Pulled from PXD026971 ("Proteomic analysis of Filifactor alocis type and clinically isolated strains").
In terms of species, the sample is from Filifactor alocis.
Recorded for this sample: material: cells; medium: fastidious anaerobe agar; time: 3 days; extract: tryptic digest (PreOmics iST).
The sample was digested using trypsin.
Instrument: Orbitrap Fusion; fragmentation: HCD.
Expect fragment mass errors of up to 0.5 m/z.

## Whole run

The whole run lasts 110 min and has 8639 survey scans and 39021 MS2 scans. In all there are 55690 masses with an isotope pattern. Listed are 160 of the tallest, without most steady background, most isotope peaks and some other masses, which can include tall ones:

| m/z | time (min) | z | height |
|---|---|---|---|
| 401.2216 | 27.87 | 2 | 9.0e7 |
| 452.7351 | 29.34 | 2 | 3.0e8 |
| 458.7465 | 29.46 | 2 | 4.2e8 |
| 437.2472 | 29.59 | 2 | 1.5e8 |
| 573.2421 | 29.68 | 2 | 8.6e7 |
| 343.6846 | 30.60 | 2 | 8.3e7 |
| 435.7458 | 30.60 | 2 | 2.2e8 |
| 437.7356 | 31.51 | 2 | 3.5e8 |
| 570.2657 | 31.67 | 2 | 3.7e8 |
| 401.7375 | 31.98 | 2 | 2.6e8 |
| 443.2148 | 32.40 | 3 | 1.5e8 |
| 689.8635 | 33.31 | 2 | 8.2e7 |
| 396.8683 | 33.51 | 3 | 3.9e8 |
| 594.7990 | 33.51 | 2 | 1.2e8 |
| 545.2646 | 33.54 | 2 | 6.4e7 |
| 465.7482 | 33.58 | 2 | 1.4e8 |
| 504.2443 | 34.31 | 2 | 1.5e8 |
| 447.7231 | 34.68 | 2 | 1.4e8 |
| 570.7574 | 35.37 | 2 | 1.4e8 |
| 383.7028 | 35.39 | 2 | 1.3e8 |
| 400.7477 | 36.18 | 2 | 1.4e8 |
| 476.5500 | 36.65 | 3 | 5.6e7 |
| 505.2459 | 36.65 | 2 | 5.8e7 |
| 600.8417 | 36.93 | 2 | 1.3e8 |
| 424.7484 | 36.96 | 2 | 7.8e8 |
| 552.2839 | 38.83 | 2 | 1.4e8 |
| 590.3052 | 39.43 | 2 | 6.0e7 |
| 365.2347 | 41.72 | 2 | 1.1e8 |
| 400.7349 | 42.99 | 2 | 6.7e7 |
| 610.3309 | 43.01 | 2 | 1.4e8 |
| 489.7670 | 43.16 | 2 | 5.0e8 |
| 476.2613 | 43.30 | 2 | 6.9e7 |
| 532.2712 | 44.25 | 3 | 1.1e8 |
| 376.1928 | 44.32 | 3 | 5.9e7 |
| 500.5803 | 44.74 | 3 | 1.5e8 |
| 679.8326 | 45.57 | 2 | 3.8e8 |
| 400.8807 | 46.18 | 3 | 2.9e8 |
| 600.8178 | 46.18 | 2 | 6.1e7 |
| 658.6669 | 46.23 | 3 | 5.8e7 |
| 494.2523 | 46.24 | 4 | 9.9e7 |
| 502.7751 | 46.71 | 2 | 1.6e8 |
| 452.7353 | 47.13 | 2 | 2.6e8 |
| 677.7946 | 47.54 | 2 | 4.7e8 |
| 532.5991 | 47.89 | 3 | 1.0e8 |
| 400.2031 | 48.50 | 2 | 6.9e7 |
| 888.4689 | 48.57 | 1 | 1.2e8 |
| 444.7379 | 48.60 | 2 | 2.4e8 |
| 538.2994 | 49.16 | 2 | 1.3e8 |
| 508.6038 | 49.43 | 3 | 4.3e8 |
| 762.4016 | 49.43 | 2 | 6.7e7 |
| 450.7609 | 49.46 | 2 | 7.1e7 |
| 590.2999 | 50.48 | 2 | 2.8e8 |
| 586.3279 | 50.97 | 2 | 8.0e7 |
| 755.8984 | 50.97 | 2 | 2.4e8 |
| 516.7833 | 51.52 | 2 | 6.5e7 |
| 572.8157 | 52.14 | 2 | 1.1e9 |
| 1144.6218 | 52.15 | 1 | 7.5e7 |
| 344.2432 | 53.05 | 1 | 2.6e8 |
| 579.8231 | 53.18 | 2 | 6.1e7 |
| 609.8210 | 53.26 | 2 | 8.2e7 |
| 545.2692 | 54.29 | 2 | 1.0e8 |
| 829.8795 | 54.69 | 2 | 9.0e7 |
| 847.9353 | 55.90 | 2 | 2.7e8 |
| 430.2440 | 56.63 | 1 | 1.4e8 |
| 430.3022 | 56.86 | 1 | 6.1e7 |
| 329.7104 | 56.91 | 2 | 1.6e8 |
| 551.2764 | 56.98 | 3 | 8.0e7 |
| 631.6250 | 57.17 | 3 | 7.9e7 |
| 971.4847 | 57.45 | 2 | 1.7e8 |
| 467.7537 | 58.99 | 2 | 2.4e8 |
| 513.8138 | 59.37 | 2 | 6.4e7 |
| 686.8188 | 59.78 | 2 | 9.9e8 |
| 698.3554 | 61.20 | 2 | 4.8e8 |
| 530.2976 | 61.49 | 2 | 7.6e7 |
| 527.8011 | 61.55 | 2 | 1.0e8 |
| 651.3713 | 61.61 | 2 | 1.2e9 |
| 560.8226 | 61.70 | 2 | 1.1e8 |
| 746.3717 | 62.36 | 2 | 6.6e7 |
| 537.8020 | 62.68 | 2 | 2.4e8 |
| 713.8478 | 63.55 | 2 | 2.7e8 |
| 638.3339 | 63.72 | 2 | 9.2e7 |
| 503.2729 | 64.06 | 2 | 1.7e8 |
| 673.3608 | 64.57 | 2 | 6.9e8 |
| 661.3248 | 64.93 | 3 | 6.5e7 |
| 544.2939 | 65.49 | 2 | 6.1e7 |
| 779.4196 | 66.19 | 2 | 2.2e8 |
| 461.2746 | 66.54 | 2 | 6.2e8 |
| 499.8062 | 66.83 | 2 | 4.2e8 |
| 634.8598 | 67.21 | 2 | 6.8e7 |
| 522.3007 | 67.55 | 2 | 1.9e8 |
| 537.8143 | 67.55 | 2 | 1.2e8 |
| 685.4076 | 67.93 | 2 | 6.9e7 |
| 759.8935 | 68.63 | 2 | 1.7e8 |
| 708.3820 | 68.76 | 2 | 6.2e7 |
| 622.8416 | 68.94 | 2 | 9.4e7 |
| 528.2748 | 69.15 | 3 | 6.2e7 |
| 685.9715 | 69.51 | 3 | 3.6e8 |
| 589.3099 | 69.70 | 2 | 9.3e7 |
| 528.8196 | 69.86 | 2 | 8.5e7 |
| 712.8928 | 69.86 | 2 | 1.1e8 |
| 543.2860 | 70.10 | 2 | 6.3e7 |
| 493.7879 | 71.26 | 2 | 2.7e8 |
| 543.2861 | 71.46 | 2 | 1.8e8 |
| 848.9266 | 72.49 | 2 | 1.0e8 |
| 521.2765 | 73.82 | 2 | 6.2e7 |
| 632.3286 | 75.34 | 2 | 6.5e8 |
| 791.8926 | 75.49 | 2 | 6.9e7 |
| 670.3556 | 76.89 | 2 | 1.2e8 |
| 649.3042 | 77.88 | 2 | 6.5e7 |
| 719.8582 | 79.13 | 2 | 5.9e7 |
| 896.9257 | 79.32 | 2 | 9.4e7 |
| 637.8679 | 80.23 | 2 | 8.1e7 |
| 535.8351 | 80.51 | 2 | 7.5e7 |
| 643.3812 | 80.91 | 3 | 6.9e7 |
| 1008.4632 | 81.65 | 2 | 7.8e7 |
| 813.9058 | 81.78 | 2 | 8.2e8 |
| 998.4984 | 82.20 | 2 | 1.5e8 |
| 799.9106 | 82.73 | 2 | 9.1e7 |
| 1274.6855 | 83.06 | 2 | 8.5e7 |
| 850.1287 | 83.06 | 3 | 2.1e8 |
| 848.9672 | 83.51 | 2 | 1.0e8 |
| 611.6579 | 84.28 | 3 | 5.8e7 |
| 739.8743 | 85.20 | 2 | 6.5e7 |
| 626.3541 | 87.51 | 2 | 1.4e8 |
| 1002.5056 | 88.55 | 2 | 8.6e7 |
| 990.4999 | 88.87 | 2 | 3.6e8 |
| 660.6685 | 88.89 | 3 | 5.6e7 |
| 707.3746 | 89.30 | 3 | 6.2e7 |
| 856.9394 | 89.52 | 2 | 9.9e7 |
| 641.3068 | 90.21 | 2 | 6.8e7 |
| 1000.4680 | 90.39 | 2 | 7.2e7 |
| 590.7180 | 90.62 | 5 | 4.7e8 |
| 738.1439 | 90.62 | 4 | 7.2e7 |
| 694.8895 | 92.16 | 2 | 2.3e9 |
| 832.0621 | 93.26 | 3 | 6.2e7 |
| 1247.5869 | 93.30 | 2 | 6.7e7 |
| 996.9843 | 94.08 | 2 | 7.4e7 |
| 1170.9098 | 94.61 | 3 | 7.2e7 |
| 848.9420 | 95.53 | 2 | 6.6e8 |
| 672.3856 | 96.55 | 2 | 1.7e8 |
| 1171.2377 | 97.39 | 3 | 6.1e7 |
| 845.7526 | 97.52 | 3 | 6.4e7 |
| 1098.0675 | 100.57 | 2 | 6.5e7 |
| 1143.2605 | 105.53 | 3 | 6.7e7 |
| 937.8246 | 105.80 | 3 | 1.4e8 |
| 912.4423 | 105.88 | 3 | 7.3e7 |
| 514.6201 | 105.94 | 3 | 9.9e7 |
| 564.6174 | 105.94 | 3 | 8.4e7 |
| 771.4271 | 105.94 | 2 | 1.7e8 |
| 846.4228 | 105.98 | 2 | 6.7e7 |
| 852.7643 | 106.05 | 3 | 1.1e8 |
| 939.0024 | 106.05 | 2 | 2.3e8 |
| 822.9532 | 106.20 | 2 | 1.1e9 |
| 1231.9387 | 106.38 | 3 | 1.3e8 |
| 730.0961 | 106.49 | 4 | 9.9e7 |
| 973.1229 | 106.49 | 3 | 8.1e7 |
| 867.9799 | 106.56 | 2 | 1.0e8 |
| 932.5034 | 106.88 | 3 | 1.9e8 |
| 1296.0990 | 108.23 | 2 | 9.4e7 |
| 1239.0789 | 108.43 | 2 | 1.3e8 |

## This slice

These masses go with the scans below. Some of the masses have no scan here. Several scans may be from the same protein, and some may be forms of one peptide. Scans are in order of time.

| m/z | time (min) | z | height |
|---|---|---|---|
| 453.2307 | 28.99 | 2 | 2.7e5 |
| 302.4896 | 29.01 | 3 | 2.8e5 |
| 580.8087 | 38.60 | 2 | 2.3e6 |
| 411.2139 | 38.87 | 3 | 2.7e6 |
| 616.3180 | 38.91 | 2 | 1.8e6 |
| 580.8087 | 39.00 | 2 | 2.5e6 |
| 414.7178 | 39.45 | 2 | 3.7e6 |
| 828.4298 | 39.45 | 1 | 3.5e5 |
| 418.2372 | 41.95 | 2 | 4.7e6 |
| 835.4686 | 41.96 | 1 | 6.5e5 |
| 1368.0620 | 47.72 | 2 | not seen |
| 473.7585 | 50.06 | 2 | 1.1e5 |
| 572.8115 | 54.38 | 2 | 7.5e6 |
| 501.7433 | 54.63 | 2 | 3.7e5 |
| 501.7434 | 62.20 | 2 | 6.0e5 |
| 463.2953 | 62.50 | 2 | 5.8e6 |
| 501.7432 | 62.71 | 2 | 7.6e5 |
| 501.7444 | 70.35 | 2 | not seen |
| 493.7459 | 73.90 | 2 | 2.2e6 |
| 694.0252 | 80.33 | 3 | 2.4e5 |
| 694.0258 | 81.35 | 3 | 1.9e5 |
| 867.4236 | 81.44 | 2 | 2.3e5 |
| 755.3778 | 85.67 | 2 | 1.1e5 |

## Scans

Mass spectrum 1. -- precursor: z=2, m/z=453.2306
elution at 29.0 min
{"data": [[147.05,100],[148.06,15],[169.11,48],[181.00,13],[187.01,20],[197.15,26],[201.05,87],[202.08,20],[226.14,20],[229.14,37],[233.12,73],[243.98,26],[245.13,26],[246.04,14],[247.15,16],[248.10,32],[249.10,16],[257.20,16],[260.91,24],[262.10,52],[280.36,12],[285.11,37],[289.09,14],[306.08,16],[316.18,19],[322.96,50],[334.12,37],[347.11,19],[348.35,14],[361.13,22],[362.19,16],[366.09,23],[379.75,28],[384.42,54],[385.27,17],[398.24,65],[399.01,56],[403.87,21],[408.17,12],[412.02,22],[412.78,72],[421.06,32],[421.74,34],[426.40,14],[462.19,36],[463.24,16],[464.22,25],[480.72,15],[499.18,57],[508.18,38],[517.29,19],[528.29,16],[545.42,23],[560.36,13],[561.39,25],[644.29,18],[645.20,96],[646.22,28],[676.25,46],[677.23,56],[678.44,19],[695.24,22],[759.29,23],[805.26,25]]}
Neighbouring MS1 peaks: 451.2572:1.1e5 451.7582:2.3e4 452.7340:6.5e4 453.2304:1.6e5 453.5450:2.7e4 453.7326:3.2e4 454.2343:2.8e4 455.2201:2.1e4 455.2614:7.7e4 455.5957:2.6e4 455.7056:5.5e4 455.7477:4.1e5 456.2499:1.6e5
Candidate: M(ox)LHFVDK
Chance of being right: 0.99
From: Large ribosomal subunit protein uL5 (rplE, D6GQ60)
What each peak is:
147.05,y1
645.20,y5
233.12,a2
398.24,b3
262.10,y2
508.18,y4
646.22,y5 M+1
379.75,y6++
759.29,b6
361.13,y3
644.29,b5

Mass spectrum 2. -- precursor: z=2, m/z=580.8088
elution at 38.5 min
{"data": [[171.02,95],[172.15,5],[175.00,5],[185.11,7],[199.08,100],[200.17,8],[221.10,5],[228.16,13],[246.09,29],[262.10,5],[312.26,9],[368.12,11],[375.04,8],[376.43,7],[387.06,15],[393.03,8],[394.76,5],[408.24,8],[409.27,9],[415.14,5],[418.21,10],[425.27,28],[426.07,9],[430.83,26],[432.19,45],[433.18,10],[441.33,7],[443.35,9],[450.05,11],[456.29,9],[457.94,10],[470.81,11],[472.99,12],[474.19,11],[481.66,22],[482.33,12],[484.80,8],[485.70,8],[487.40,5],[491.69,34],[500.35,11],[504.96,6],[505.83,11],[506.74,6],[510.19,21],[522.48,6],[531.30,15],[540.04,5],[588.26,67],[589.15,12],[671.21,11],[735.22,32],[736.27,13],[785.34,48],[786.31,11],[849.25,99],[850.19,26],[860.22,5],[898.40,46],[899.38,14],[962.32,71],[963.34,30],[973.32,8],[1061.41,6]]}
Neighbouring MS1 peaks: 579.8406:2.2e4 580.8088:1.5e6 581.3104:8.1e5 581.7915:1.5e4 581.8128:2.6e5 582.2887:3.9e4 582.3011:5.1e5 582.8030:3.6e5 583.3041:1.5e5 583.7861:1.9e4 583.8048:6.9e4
Candidate: VVINM(ox)GVGEAR
Chance of being right: 0.99
From: Large ribosomal subunit protein uL5 (rplE, D6GQ60)
What each peak is:
199.08,b2
849.25,y8
171.02,a2
962.32,y9
588.26,y6
898.40,b9-NH3
432.19,y4
735.22,y7
963.34,y9 M+1
246.09,y2
425.27,y8++
850.19,y8 M+1
481.66,y9++
531.30,y5 or y10++
899.38,b9-NH3 M+1
736.27,y7 M+1
228.16,y2-H2O
589.15,y6 M+1
368.12,y7++
433.18,y4 M+1
409.27,b4-NH3
312.26,b3
408.24,b4-H2O
375.04,y3
1061.41,y10
415.14,y4-NH3
175.00,y1

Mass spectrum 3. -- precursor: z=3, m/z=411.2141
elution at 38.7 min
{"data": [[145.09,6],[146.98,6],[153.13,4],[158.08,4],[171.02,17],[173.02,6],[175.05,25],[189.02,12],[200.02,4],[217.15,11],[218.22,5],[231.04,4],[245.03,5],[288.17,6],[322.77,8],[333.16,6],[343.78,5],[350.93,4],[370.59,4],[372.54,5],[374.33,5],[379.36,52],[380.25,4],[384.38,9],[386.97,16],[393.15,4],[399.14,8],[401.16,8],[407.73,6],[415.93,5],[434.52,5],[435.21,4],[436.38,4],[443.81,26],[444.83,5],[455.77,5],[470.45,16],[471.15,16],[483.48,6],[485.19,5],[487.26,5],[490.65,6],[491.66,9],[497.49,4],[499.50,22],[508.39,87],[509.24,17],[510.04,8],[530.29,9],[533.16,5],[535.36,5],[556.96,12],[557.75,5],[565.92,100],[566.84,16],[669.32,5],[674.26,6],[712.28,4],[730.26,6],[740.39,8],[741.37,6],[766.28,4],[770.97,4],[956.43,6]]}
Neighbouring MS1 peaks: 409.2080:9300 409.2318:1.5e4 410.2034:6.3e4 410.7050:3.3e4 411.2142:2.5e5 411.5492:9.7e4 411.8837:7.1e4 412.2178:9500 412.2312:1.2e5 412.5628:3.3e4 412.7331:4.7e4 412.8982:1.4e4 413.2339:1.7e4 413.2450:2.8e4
Candidate: TDEEARELLR
Chance of being right: 0.99
From: Large ribosomal subunit protein uL5 (rplE, D6GQ60)
What each peak is:
565.92,y9++
508.39,y8++
379.36,y6++
443.81,y7++
175.05,y1
499.50,y8-H2O++
189.02,a2
556.96,y9-H2O++
217.15,b2
530.29,y4
740.39,y6-NH3
401.16,y3
288.17,y2
343.78,y5++
158.08,y1-NH3

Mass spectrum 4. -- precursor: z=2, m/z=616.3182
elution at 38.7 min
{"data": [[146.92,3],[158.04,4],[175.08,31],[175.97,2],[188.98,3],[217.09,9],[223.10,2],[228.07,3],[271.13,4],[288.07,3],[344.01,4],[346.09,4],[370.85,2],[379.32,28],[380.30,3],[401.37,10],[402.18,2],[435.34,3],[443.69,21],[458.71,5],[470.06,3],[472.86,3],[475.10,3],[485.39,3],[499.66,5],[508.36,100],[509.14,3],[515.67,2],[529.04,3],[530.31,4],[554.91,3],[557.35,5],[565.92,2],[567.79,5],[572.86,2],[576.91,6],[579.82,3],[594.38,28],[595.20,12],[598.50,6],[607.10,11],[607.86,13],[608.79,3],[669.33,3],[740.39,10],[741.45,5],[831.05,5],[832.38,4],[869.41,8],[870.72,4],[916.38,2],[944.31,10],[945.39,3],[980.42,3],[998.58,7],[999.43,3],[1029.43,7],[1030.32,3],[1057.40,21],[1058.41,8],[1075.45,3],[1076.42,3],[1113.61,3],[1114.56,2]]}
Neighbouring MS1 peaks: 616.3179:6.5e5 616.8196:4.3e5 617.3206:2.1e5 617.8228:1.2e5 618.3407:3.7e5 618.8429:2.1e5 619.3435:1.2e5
The same neutral mass as scan 3, in a different charge state and at about the same time. Recurring here: that scan's b2, y1, y2, y3, y4, y6++, y7++ and y8++.
Candidate: TDEEARELLR
Chance of being right: 0.99
From: Large ribosomal subunit protein uL5 (rplE, D6GQ60)
What each peak is:
508.36,y8++
175.08,y1
379.32,y6++
1057.40,b9
443.69,y7++
607.10,parent-H2O++
944.31,b8
740.39,y6-NH3
401.37,y3
217.09,b2
1058.41,b9 M+1
869.41,y7-NH3
741.45,y6-NH3 M+1
346.09,b3
271.13,y2-NH3
158.04,y1-NH3
530.31,y4
475.10,b4
669.33,y5-NH3
945.39,b8 M+1
288.07,y2
188.98,a2
916.38,a8
402.18,y3 M+1

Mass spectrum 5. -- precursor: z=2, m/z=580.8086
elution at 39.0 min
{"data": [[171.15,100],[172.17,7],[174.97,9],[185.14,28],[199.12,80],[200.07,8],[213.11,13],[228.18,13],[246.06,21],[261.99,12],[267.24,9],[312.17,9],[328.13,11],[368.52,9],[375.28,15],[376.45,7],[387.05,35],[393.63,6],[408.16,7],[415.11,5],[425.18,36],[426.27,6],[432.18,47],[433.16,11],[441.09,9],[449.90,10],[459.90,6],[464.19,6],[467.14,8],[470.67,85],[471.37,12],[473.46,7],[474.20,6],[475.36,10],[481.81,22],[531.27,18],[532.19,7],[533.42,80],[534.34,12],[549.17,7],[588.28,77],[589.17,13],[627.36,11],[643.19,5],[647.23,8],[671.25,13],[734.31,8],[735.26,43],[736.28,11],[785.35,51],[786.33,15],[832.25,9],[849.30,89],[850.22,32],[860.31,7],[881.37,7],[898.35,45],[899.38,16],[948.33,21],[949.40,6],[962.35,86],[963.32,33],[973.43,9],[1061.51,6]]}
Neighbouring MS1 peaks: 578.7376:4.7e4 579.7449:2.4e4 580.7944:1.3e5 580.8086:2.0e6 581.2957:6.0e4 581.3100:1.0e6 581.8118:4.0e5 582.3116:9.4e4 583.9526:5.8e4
The same precursor as scan 2 and at about the same time. The peaks in common include scan 2's y4, y6, y7, y8, y8++, y9, y9++ and y10.
Candidate: VVINM(ox)GVGEAR
Chance of being right: 0.99
From: Large ribosomal subunit protein uL5 (rplE, D6GQ60)
What each peak is:
171.15,a2
849.30,y8
962.35,y9
199.12,b2
588.28,y6
432.18,y4
898.35,b9-NH3
735.26,y7
425.18,y8++
963.32,y9 M+1
850.22,y8 M+1
481.81,y9++
246.06,y2
531.27,y5
899.38,b9-NH3 M+1
375.28,y3
589.17,y6 M+1
228.18,y2-H2O
736.28,y7 M+1
433.16,y4 M+1
174.97,y1
312.17,b3
408.16,b4-H2O
532.19,y5 M+1
1061.51,y10
415.11,y4-NH3

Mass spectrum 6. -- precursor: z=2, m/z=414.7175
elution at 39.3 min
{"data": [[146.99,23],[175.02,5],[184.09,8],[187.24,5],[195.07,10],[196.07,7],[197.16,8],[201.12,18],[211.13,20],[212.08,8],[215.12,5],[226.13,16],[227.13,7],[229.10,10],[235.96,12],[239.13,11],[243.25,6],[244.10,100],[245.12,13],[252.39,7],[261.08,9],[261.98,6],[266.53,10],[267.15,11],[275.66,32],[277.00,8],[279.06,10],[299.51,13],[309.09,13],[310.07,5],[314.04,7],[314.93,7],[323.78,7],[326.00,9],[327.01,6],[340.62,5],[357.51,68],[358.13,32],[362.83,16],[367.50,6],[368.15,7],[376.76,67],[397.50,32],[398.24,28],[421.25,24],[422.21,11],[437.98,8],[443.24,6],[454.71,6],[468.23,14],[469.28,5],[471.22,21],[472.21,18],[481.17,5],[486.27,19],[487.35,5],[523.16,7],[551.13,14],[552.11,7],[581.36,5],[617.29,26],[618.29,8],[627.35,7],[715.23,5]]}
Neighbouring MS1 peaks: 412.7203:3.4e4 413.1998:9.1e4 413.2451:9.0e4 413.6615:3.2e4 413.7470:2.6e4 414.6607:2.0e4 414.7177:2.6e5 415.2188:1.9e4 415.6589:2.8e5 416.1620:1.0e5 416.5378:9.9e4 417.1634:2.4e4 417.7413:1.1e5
Candidate: NPMEIPK
Chance of being right: 0.99
From: Large ribosomal subunit protein uL5 (rplE, D6GQ60)
What each peak is:
244.10,y2
357.51,y6++
617.29,y5
146.99,y1
486.27,y4
226.13,y2-H2O
468.23,y4-H2O
309.09,y5++
195.07,b2-NH3
326.00,b3-NH3
184.09,a2
618.29,y5 M+1
212.08,b2
487.35,y4 M+1

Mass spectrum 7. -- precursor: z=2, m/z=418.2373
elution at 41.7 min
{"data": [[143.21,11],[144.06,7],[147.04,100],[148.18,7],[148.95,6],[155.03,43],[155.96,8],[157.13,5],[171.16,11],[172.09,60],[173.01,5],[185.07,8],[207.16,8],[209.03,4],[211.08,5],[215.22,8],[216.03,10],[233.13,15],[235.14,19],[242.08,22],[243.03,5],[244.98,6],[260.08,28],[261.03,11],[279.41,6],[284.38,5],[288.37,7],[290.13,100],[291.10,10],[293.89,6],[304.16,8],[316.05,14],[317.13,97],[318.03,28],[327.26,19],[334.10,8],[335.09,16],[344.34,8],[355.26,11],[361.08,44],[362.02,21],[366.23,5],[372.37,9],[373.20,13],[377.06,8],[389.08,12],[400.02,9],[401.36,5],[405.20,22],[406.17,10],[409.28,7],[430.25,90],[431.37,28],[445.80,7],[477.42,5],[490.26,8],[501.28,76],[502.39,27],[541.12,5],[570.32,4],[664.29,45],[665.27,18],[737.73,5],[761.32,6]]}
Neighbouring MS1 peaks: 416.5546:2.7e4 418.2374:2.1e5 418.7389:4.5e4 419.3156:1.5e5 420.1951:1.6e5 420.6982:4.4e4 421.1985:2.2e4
Candidate: GNYAIGIK
Chance of being right: 0.99
From: Large ribosomal subunit protein uL5 (rplE, D6GQ60)
What each peak is:
147.04,y1
317.13,y3
430.25,y4
501.28,y5
172.09,b2
664.29,y6
155.03,b2-NH3
260.08,y2
431.37,y4 M+1
502.39,y5 M+1
242.08,y2-H2O
665.27,y6 M+1
335.09,b3
389.08,b4-NH3
409.28,parent-H2O++
761.32,y7-NH3

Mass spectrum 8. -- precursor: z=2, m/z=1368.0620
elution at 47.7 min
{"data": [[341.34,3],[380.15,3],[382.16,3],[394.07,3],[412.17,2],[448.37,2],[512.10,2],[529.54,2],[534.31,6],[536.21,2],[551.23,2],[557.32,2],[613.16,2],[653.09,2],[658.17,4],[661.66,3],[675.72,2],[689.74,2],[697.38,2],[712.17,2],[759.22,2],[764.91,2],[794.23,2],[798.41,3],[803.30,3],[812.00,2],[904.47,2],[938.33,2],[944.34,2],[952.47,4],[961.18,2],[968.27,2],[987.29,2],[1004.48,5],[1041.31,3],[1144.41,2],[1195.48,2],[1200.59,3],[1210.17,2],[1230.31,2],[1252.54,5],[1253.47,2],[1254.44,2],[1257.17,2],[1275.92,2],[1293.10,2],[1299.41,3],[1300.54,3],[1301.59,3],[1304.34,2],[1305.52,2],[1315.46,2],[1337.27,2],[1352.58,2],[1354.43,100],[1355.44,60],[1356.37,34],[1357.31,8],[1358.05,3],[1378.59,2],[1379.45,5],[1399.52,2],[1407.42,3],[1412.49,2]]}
Candidate: not identified

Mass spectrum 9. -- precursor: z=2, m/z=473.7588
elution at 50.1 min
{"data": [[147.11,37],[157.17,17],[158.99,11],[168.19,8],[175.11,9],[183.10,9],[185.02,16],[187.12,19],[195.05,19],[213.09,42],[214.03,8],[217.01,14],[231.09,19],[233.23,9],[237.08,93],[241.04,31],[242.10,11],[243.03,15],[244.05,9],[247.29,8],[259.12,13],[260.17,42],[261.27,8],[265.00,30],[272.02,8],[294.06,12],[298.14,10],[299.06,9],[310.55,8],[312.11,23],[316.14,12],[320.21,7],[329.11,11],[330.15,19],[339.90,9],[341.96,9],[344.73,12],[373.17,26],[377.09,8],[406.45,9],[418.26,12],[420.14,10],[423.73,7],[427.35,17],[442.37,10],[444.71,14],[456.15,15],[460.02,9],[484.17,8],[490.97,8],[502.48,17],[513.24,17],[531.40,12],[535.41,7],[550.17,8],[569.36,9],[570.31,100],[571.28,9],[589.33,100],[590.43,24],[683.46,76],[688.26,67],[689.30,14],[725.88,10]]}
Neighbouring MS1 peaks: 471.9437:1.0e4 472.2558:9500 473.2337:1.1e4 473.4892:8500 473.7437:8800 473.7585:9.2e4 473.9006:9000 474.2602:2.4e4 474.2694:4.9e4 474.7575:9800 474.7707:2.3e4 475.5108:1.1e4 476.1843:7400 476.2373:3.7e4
Candidate: EEVSEILK
Chance of being right: 0.99
From: Nuclease SbcCD subunit D (sbcD, D6GQK9)
What each peak is:
589.33,y5
688.26,y6
260.17,y2
147.11,y1
241.04,b2-H2O
373.17,y3
590.43,y5 M+1
330.15,a3
231.09,a2
502.48,y4
689.30,y6 M+1
259.12,b2
344.73,y6++

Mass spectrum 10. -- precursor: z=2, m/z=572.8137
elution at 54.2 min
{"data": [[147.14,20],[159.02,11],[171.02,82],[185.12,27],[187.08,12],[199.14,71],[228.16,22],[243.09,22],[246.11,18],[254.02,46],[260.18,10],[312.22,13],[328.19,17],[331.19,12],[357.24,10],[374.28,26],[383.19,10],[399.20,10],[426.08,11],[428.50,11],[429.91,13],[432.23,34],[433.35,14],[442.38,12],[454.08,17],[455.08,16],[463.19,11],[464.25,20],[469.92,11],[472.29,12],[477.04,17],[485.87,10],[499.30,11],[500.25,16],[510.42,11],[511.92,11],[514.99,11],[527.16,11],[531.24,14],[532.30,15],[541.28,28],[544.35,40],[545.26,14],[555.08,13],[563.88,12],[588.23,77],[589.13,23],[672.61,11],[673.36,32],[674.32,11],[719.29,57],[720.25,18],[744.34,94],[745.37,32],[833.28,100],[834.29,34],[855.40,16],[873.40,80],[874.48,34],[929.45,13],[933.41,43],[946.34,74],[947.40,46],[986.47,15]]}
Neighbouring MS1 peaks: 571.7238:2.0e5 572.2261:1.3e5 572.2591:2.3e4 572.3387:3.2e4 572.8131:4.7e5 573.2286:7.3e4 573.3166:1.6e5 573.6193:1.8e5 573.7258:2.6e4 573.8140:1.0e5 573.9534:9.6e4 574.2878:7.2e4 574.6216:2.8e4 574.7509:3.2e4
Relative to scan 5, the neutral mass is about 15.99 Da lighter. Shared peaks include that scan's b2, b3, y2, y4, y5 and y6. Shifted by that mass: scan 5's y7 to 719.29, y8 to 833.28, y9 to 946.34.
Candidate: VVINMGVGEAR
Chance of being right: 0.95
From: Large ribosomal subunit protein uL5 (rplE, D6GQ60)
What each peak is:
833.28,y8
171.02,a2
588.23,y6
946.34,y9
199.14,b2
719.29,y7
947.40,y9 M+1
432.23,y4
834.29,y8 M+1
589.13,y6 M+1
228.16,y2-H2O
720.25,y7 M+1
246.11,y2
531.24,y5
312.22,b3
563.88,parent-H2O++
426.08,b4

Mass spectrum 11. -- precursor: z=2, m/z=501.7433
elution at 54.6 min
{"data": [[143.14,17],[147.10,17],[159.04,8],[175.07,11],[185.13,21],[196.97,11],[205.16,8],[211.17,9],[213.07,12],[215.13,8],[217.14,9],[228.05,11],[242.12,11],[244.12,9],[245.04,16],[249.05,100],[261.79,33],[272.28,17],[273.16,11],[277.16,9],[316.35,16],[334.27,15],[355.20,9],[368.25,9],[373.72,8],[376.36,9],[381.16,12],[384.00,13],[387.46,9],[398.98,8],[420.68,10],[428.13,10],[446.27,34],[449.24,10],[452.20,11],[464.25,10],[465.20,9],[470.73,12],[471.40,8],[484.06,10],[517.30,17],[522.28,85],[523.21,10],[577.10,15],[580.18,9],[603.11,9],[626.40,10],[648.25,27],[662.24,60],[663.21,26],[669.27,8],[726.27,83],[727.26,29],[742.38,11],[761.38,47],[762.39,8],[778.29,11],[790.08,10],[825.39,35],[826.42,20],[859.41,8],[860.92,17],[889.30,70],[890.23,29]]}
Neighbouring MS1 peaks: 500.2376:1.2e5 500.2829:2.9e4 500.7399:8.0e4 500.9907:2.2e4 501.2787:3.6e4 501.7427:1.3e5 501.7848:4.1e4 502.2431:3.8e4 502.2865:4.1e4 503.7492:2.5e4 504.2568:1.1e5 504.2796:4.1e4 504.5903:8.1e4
Candidate: LYGM(ox)PFMK
Chance of being right: 0.80
Other candidates: LYGMPFM(ox)K (confidence 0.15)
From: Large ribosomal subunit protein uL5 (rplE, D6GQ60)
What each peak is, taking the likeliest candidate:
249.05,a2
522.28,y4
726.27,y6
889.30,y7
261.79,y4++
727.26,y6 M+1
890.23,y7 M+1
147.10,y1
334.27,b3
523.21,y4 M+1
277.16,b2
669.27,y5

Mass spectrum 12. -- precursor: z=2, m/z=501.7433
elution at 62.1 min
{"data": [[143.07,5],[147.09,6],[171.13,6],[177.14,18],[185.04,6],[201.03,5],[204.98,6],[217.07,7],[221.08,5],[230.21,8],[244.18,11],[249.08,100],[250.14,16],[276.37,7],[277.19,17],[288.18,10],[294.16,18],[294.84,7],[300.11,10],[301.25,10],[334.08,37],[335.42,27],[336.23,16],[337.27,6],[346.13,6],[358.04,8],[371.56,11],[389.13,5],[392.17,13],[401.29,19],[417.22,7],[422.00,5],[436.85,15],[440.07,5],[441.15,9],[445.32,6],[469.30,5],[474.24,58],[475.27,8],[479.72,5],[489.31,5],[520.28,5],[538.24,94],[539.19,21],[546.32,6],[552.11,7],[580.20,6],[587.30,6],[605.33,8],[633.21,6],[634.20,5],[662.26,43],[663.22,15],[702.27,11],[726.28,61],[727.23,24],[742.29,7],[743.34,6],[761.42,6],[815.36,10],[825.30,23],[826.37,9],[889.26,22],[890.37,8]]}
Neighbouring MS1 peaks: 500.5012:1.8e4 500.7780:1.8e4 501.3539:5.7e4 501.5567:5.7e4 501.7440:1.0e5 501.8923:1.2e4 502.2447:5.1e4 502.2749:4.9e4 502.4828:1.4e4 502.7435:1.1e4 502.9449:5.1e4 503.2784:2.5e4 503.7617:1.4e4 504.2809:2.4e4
Candidate: LYGMPFM(ox)K
Chance of being right: 0.99
From: Large ribosomal subunit protein uL5 (rplE, D6GQ60)
What each peak is:
249.08,a2
538.24,y4
726.28,y6
334.08,b3
335.42,y5++
727.23,y6 M+1
889.26,y7
539.19,y4 M+1
294.16,y2
277.19,b2
441.15,y3
890.37,y7 M+1
147.09,y1
445.32,y7++

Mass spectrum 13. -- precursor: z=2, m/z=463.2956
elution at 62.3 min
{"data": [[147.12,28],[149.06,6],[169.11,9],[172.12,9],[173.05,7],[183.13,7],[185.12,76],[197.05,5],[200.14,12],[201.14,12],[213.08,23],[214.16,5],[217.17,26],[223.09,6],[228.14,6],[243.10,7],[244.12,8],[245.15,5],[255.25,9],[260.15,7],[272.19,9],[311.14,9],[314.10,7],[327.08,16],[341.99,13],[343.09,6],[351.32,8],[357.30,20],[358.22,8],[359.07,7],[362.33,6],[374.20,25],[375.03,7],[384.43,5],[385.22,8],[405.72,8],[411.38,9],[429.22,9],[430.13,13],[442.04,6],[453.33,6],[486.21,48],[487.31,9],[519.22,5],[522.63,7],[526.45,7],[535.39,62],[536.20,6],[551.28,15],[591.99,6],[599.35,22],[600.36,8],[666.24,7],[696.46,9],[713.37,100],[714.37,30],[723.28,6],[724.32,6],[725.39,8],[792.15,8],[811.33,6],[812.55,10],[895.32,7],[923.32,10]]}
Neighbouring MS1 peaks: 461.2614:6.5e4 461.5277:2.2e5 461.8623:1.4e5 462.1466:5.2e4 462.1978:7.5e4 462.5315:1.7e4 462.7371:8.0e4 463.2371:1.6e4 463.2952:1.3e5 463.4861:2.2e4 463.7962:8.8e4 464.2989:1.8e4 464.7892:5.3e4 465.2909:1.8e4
Candidate: LVNITLPR
Chance of being right: 0.99
From: Large ribosomal subunit protein uL5 (rplE, D6GQ60)
What each peak is:
713.37,y6
185.12,a2
486.21,y4
714.37,y6 M+1
213.08,b2
599.35,y5
357.30,y6++
327.08,b3
812.55,y7
487.31,y4 M+1
272.19,y2
385.22,y3
244.12,y4++
600.36,y5 M+1

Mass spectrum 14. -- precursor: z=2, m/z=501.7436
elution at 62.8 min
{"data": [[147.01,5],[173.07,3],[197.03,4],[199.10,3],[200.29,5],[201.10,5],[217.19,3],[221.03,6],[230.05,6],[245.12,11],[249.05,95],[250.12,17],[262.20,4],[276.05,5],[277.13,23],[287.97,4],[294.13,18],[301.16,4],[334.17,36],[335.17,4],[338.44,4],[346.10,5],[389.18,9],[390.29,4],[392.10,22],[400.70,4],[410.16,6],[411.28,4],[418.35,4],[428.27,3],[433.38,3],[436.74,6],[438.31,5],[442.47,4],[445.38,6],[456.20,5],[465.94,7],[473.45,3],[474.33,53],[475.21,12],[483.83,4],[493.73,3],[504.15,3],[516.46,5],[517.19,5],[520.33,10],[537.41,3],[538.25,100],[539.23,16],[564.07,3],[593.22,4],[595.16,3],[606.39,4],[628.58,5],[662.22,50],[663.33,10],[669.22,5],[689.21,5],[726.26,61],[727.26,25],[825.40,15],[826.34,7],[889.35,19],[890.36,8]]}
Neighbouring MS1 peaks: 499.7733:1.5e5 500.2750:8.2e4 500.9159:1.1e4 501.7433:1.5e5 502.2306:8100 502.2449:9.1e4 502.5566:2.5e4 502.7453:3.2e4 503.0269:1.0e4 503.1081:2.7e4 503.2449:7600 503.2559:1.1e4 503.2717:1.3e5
Same precursor as scan 12. Recurring here: scan 12's b2, b3, y1, y2, y4, y6 and y7.
Candidate: LYGMPFM(ox)K
Chance of being right: 0.99
From: Large ribosomal subunit protein uL5 (rplE, D6GQ60)
What each peak is:
538.25,y4
249.05,a2
726.26,y6
334.17,b3
727.26,y6 M+1
277.13,b2
889.35,y7
294.13,y2
539.23,y4 M+1
890.36,y7 M+1
147.01,y1
669.22,y5

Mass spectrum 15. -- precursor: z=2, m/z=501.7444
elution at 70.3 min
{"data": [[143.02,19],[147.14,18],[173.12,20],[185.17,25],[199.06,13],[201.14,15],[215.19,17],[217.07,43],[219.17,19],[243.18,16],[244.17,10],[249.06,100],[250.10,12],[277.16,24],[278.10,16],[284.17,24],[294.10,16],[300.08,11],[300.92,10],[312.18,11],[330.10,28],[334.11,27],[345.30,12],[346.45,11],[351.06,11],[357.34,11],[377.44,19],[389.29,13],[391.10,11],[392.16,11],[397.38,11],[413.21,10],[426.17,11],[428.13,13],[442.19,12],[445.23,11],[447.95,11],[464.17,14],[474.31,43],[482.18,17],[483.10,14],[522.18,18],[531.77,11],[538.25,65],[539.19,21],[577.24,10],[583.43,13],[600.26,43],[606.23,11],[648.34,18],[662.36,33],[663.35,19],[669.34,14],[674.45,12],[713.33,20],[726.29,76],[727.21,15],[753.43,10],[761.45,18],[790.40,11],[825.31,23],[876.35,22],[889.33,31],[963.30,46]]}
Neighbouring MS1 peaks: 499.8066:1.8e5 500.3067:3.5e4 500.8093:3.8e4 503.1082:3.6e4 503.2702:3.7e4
Same precursor as scan 14, but 8 min later. The peaks in common include scan 14's b2, b3, y1, y2, y4, y5, y6 and y7.
Candidate: LYGMPFM(ox)K
Chance of being right: 0.90
Other candidates: LYGM(ox)PFMK (confidence 0.10)
From: Large ribosomal subunit protein uL5 (rplE, D6GQ60)
What each peak is, taking the likeliest candidate:
249.06,a2
726.29,y6
538.25,y4
889.33,y7
334.11,b3
277.16,b2
539.19,y4 M+1
147.14,y1
294.10,y2
727.21,y6 M+1
669.34,y5
445.23,y7++

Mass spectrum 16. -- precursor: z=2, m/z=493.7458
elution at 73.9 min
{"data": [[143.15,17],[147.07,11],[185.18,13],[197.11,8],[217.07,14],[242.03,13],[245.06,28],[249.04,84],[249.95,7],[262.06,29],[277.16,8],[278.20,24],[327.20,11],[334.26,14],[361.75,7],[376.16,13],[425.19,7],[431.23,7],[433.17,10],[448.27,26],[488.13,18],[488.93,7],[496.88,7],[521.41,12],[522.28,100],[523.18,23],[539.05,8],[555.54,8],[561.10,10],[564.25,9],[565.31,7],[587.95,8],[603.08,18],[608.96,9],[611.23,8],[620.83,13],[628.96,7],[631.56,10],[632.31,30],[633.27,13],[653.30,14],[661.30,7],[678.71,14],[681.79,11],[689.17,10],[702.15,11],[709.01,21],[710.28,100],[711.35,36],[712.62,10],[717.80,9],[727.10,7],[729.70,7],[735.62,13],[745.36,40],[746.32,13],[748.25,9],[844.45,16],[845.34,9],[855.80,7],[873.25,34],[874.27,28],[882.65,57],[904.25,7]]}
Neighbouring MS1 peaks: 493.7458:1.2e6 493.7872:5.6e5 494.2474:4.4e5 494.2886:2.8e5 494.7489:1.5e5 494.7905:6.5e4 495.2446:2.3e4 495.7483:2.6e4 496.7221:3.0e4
Relative to scan 12, the neutral mass is about 16.00 Da lighter. The peaks in common include scan 12's b2, b3 and y1. Moved by the same mass, divided by the ion's charge: that scan's y2 to 278.20, y3 to 425.19, y4 to 522.28, y5++ to 327.20, y6 to 710.28.
Candidate: LYGMPFMK
Chance of being right: 0.99
From: Large ribosomal subunit protein uL5 (rplE, D6GQ60)
What each peak is:
522.28,y4
710.28,y6
249.04,a2
711.35,y6 M+1
873.25,y7
278.20,y2
523.18,y4 M+1
334.26,b3
653.30,y5
327.20,y5++
147.07,y1
277.16,b2
425.19,y3

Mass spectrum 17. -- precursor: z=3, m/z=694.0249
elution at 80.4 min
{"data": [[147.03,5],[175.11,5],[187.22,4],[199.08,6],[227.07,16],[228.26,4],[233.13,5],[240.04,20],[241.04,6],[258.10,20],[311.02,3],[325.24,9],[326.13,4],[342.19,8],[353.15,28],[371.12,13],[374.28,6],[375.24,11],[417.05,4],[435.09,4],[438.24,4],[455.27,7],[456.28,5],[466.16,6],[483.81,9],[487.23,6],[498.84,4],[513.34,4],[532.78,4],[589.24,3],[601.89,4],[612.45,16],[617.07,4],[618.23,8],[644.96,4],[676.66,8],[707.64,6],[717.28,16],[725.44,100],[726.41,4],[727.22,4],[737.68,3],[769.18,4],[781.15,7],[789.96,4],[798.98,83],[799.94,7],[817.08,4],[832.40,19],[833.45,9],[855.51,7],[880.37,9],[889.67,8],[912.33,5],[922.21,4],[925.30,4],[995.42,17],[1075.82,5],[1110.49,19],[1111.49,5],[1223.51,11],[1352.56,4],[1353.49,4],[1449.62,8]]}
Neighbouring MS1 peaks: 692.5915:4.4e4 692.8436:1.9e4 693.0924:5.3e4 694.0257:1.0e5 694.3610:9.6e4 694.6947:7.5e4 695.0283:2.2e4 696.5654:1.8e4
Candidate: EQLIFPEIDYDKVDTVR
Chance of being right: 0.99
From: Large ribosomal subunit protein uL5 (rplE, D6GQ60)
What each peak is:
725.44,y12++
798.98,y13++
353.15,b3-H2O
240.04,b2-H2O
258.10,b2
832.40,y7
1110.49,y9
995.42,y8
717.28,y6
612.45,y10++
371.12,b3
1223.51,y10
375.24,y3
483.81,y12+++
833.45,y7 M+1
1449.62,y12
855.51,y14++
466.16,b4-H2O
1111.49,y9 M+1
175.11,y1
1352.56,y11
1353.49,y11 M+1
789.96,y13-H2O++
589.24,y5

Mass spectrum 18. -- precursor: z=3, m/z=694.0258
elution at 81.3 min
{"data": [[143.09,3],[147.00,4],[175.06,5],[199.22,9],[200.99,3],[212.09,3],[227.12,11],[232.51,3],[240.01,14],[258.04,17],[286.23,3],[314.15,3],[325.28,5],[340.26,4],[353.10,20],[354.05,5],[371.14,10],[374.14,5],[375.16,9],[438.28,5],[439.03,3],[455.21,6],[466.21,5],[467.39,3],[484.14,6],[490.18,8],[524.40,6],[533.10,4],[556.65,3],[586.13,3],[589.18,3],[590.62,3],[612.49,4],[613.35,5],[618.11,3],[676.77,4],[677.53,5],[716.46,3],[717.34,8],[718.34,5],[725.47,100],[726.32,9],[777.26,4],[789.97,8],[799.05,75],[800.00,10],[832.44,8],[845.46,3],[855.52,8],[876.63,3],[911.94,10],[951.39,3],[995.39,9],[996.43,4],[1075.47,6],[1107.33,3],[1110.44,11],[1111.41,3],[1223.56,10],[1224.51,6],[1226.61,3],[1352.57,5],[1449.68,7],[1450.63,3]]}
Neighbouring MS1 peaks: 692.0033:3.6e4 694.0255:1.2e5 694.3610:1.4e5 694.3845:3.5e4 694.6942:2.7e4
The same precursor as scan 17. Shared peaks include scan 17's y9, y10, y10++, y11, y12, y12++, y13++ and y14++.
Candidate: EQLIFPEIDYDKVDTVR
Chance of being right: 0.99
From: Large ribosomal subunit protein uL5 (rplE, D6GQ60)
What each peak is:
725.47,y12++
799.05,y13++
353.10,b3-H2O
258.04,b2
240.01,b2-H2O
1110.44,y9
371.14,b3
1223.56,y10
911.94,y15++
995.39,y8
375.16,y3
490.18,y4
855.52,y14++
717.34,y6
789.97,y13-H2O++
832.44,y7
1449.68,y12
1224.51,y10 M+1
484.14,b4
613.35,b5-H2O
466.21,b4-H2O
1352.57,y11
175.06,y1
612.49,y10++
676.77,y11++
996.43,y8 M+1
1450.63,y12 M+1
1111.41,y9 M+1
589.18,y5

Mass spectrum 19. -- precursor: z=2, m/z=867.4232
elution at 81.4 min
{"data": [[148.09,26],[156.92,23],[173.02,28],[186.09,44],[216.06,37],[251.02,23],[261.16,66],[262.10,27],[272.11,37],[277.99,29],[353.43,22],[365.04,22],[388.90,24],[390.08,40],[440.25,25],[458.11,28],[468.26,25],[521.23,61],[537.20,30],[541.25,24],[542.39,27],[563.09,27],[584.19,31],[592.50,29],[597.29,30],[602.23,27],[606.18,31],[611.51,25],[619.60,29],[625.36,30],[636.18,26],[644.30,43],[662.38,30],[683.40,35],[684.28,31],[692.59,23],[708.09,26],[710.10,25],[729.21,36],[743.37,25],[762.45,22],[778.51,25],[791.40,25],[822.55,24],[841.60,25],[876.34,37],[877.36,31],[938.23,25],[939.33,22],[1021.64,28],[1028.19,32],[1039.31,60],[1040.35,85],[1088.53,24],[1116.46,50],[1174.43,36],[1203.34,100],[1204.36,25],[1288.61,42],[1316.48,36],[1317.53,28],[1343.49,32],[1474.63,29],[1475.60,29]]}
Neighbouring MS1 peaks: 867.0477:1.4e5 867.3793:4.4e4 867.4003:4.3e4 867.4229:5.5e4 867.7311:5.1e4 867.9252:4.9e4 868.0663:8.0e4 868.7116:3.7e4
Candidate: IRTEGGDFYYISAIE
Chance of being right: 0.85
What each peak is:
261.16,y2
1039.31,b9
876.34,b8
729.21,b7
597.29,b6-NH3
148.09,y1

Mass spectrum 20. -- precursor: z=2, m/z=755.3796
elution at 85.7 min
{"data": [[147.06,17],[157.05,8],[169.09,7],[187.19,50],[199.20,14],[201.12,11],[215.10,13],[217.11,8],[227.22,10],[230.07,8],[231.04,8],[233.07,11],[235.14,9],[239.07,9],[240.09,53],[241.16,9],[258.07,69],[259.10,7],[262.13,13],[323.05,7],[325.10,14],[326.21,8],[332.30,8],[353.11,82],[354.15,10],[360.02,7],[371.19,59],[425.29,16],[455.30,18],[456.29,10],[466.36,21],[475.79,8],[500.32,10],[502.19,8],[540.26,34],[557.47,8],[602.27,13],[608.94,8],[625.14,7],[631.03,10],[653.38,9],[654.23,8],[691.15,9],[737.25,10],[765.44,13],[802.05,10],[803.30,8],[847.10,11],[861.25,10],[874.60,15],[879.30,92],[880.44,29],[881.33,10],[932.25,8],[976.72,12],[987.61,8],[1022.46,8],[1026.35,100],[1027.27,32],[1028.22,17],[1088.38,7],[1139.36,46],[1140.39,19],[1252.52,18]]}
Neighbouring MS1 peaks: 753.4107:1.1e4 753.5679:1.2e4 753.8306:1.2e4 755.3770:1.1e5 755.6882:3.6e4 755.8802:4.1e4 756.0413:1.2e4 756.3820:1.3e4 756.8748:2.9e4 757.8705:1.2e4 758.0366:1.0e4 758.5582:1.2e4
Relative to scan 17, the neutral mass is about 570.31 Da lighter. Shared peaks include that scan's b2 and b3. Moved by the same mass: that scan's y6 to 147.06 (y1 here), y7 to 262.13 (y2 here), y8 to 425.29 (y3 here), y9 to 540.26 (y4 here), y10 to 653.38 (y5 here).
Candidate: EQLIFPEIDYDK
Chance of being right: 0.99
From: Large ribosomal subunit protein uL5 (rplE, D6GQ60)
What each peak is:
1026.35,y8
879.30,y7
353.11,b3-H2O
258.07,b2
371.19,b3
240.09,b2-H2O
1139.36,y9
540.26,y4
1027.27,y8 M+1
880.44,y7 M+1
466.36,b4-H2O
1140.39,y9 M+1
1252.52,y10
147.06,y1
425.29,y3
262.13,y2
653.38,y5
691.15,y11++
230.07,a2

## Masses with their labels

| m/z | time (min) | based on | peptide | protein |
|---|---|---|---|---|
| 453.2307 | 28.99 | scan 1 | M(ox)LHFVDK | rplE |
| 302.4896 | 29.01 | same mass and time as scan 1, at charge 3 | M(ox)LHFVDK | rplE |
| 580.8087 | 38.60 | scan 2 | VVINM(ox)GVGEAR | rplE |
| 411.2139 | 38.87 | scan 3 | TDEEARELLR | rplE |
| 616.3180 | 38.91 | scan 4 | TDEEARELLR | rplE |
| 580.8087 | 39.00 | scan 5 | VVINM(ox)GVGEAR | rplE |
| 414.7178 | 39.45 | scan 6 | NPMEIPK | rplE |
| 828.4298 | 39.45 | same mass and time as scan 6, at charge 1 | NPMEIPK | rplE |
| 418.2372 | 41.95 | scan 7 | GNYAIGIK | rplE |
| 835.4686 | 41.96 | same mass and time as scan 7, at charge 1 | GNYAIGIK | rplE |
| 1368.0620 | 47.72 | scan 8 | unassigned | - |
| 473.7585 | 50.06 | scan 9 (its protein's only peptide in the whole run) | EEVSEILK | sbcD (rests on one peptide) |
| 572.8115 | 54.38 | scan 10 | VVINMGVGEAR | rplE |
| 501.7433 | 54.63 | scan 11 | LYGM(ox)PFMK (site uncertain) | rplE |
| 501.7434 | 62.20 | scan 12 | LYGMPFM(ox)K | rplE |
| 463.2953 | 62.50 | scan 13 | LVNITLPR | rplE |
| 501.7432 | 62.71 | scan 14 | LYGMPFM(ox)K | rplE |
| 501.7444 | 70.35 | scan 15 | LYGMPFM(ox)K (site uncertain) | rplE |
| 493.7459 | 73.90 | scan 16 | LYGMPFMK | rplE |
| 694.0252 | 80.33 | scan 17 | EQLIFPEIDYDKVDTVR | rplE |
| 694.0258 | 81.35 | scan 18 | EQLIFPEIDYDKVDTVR | rplE |
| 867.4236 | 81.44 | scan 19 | IRTEGGDFYYISAIE | - |
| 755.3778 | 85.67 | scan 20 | EQLIFPEIDYDK | rplE |

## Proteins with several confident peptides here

- Scans 1, 2, 3, 4, 5, 6, 7, 10, 11, 12, 13, 14, 15, 16, 17, 18 and 20: 9 peptides of Large ribosomal subunit protein uL5 (rplE, D6GQ60). These scans cover residues 25-31, 35-45, 97-111, 127-151 and 163-180 of its 180 residues.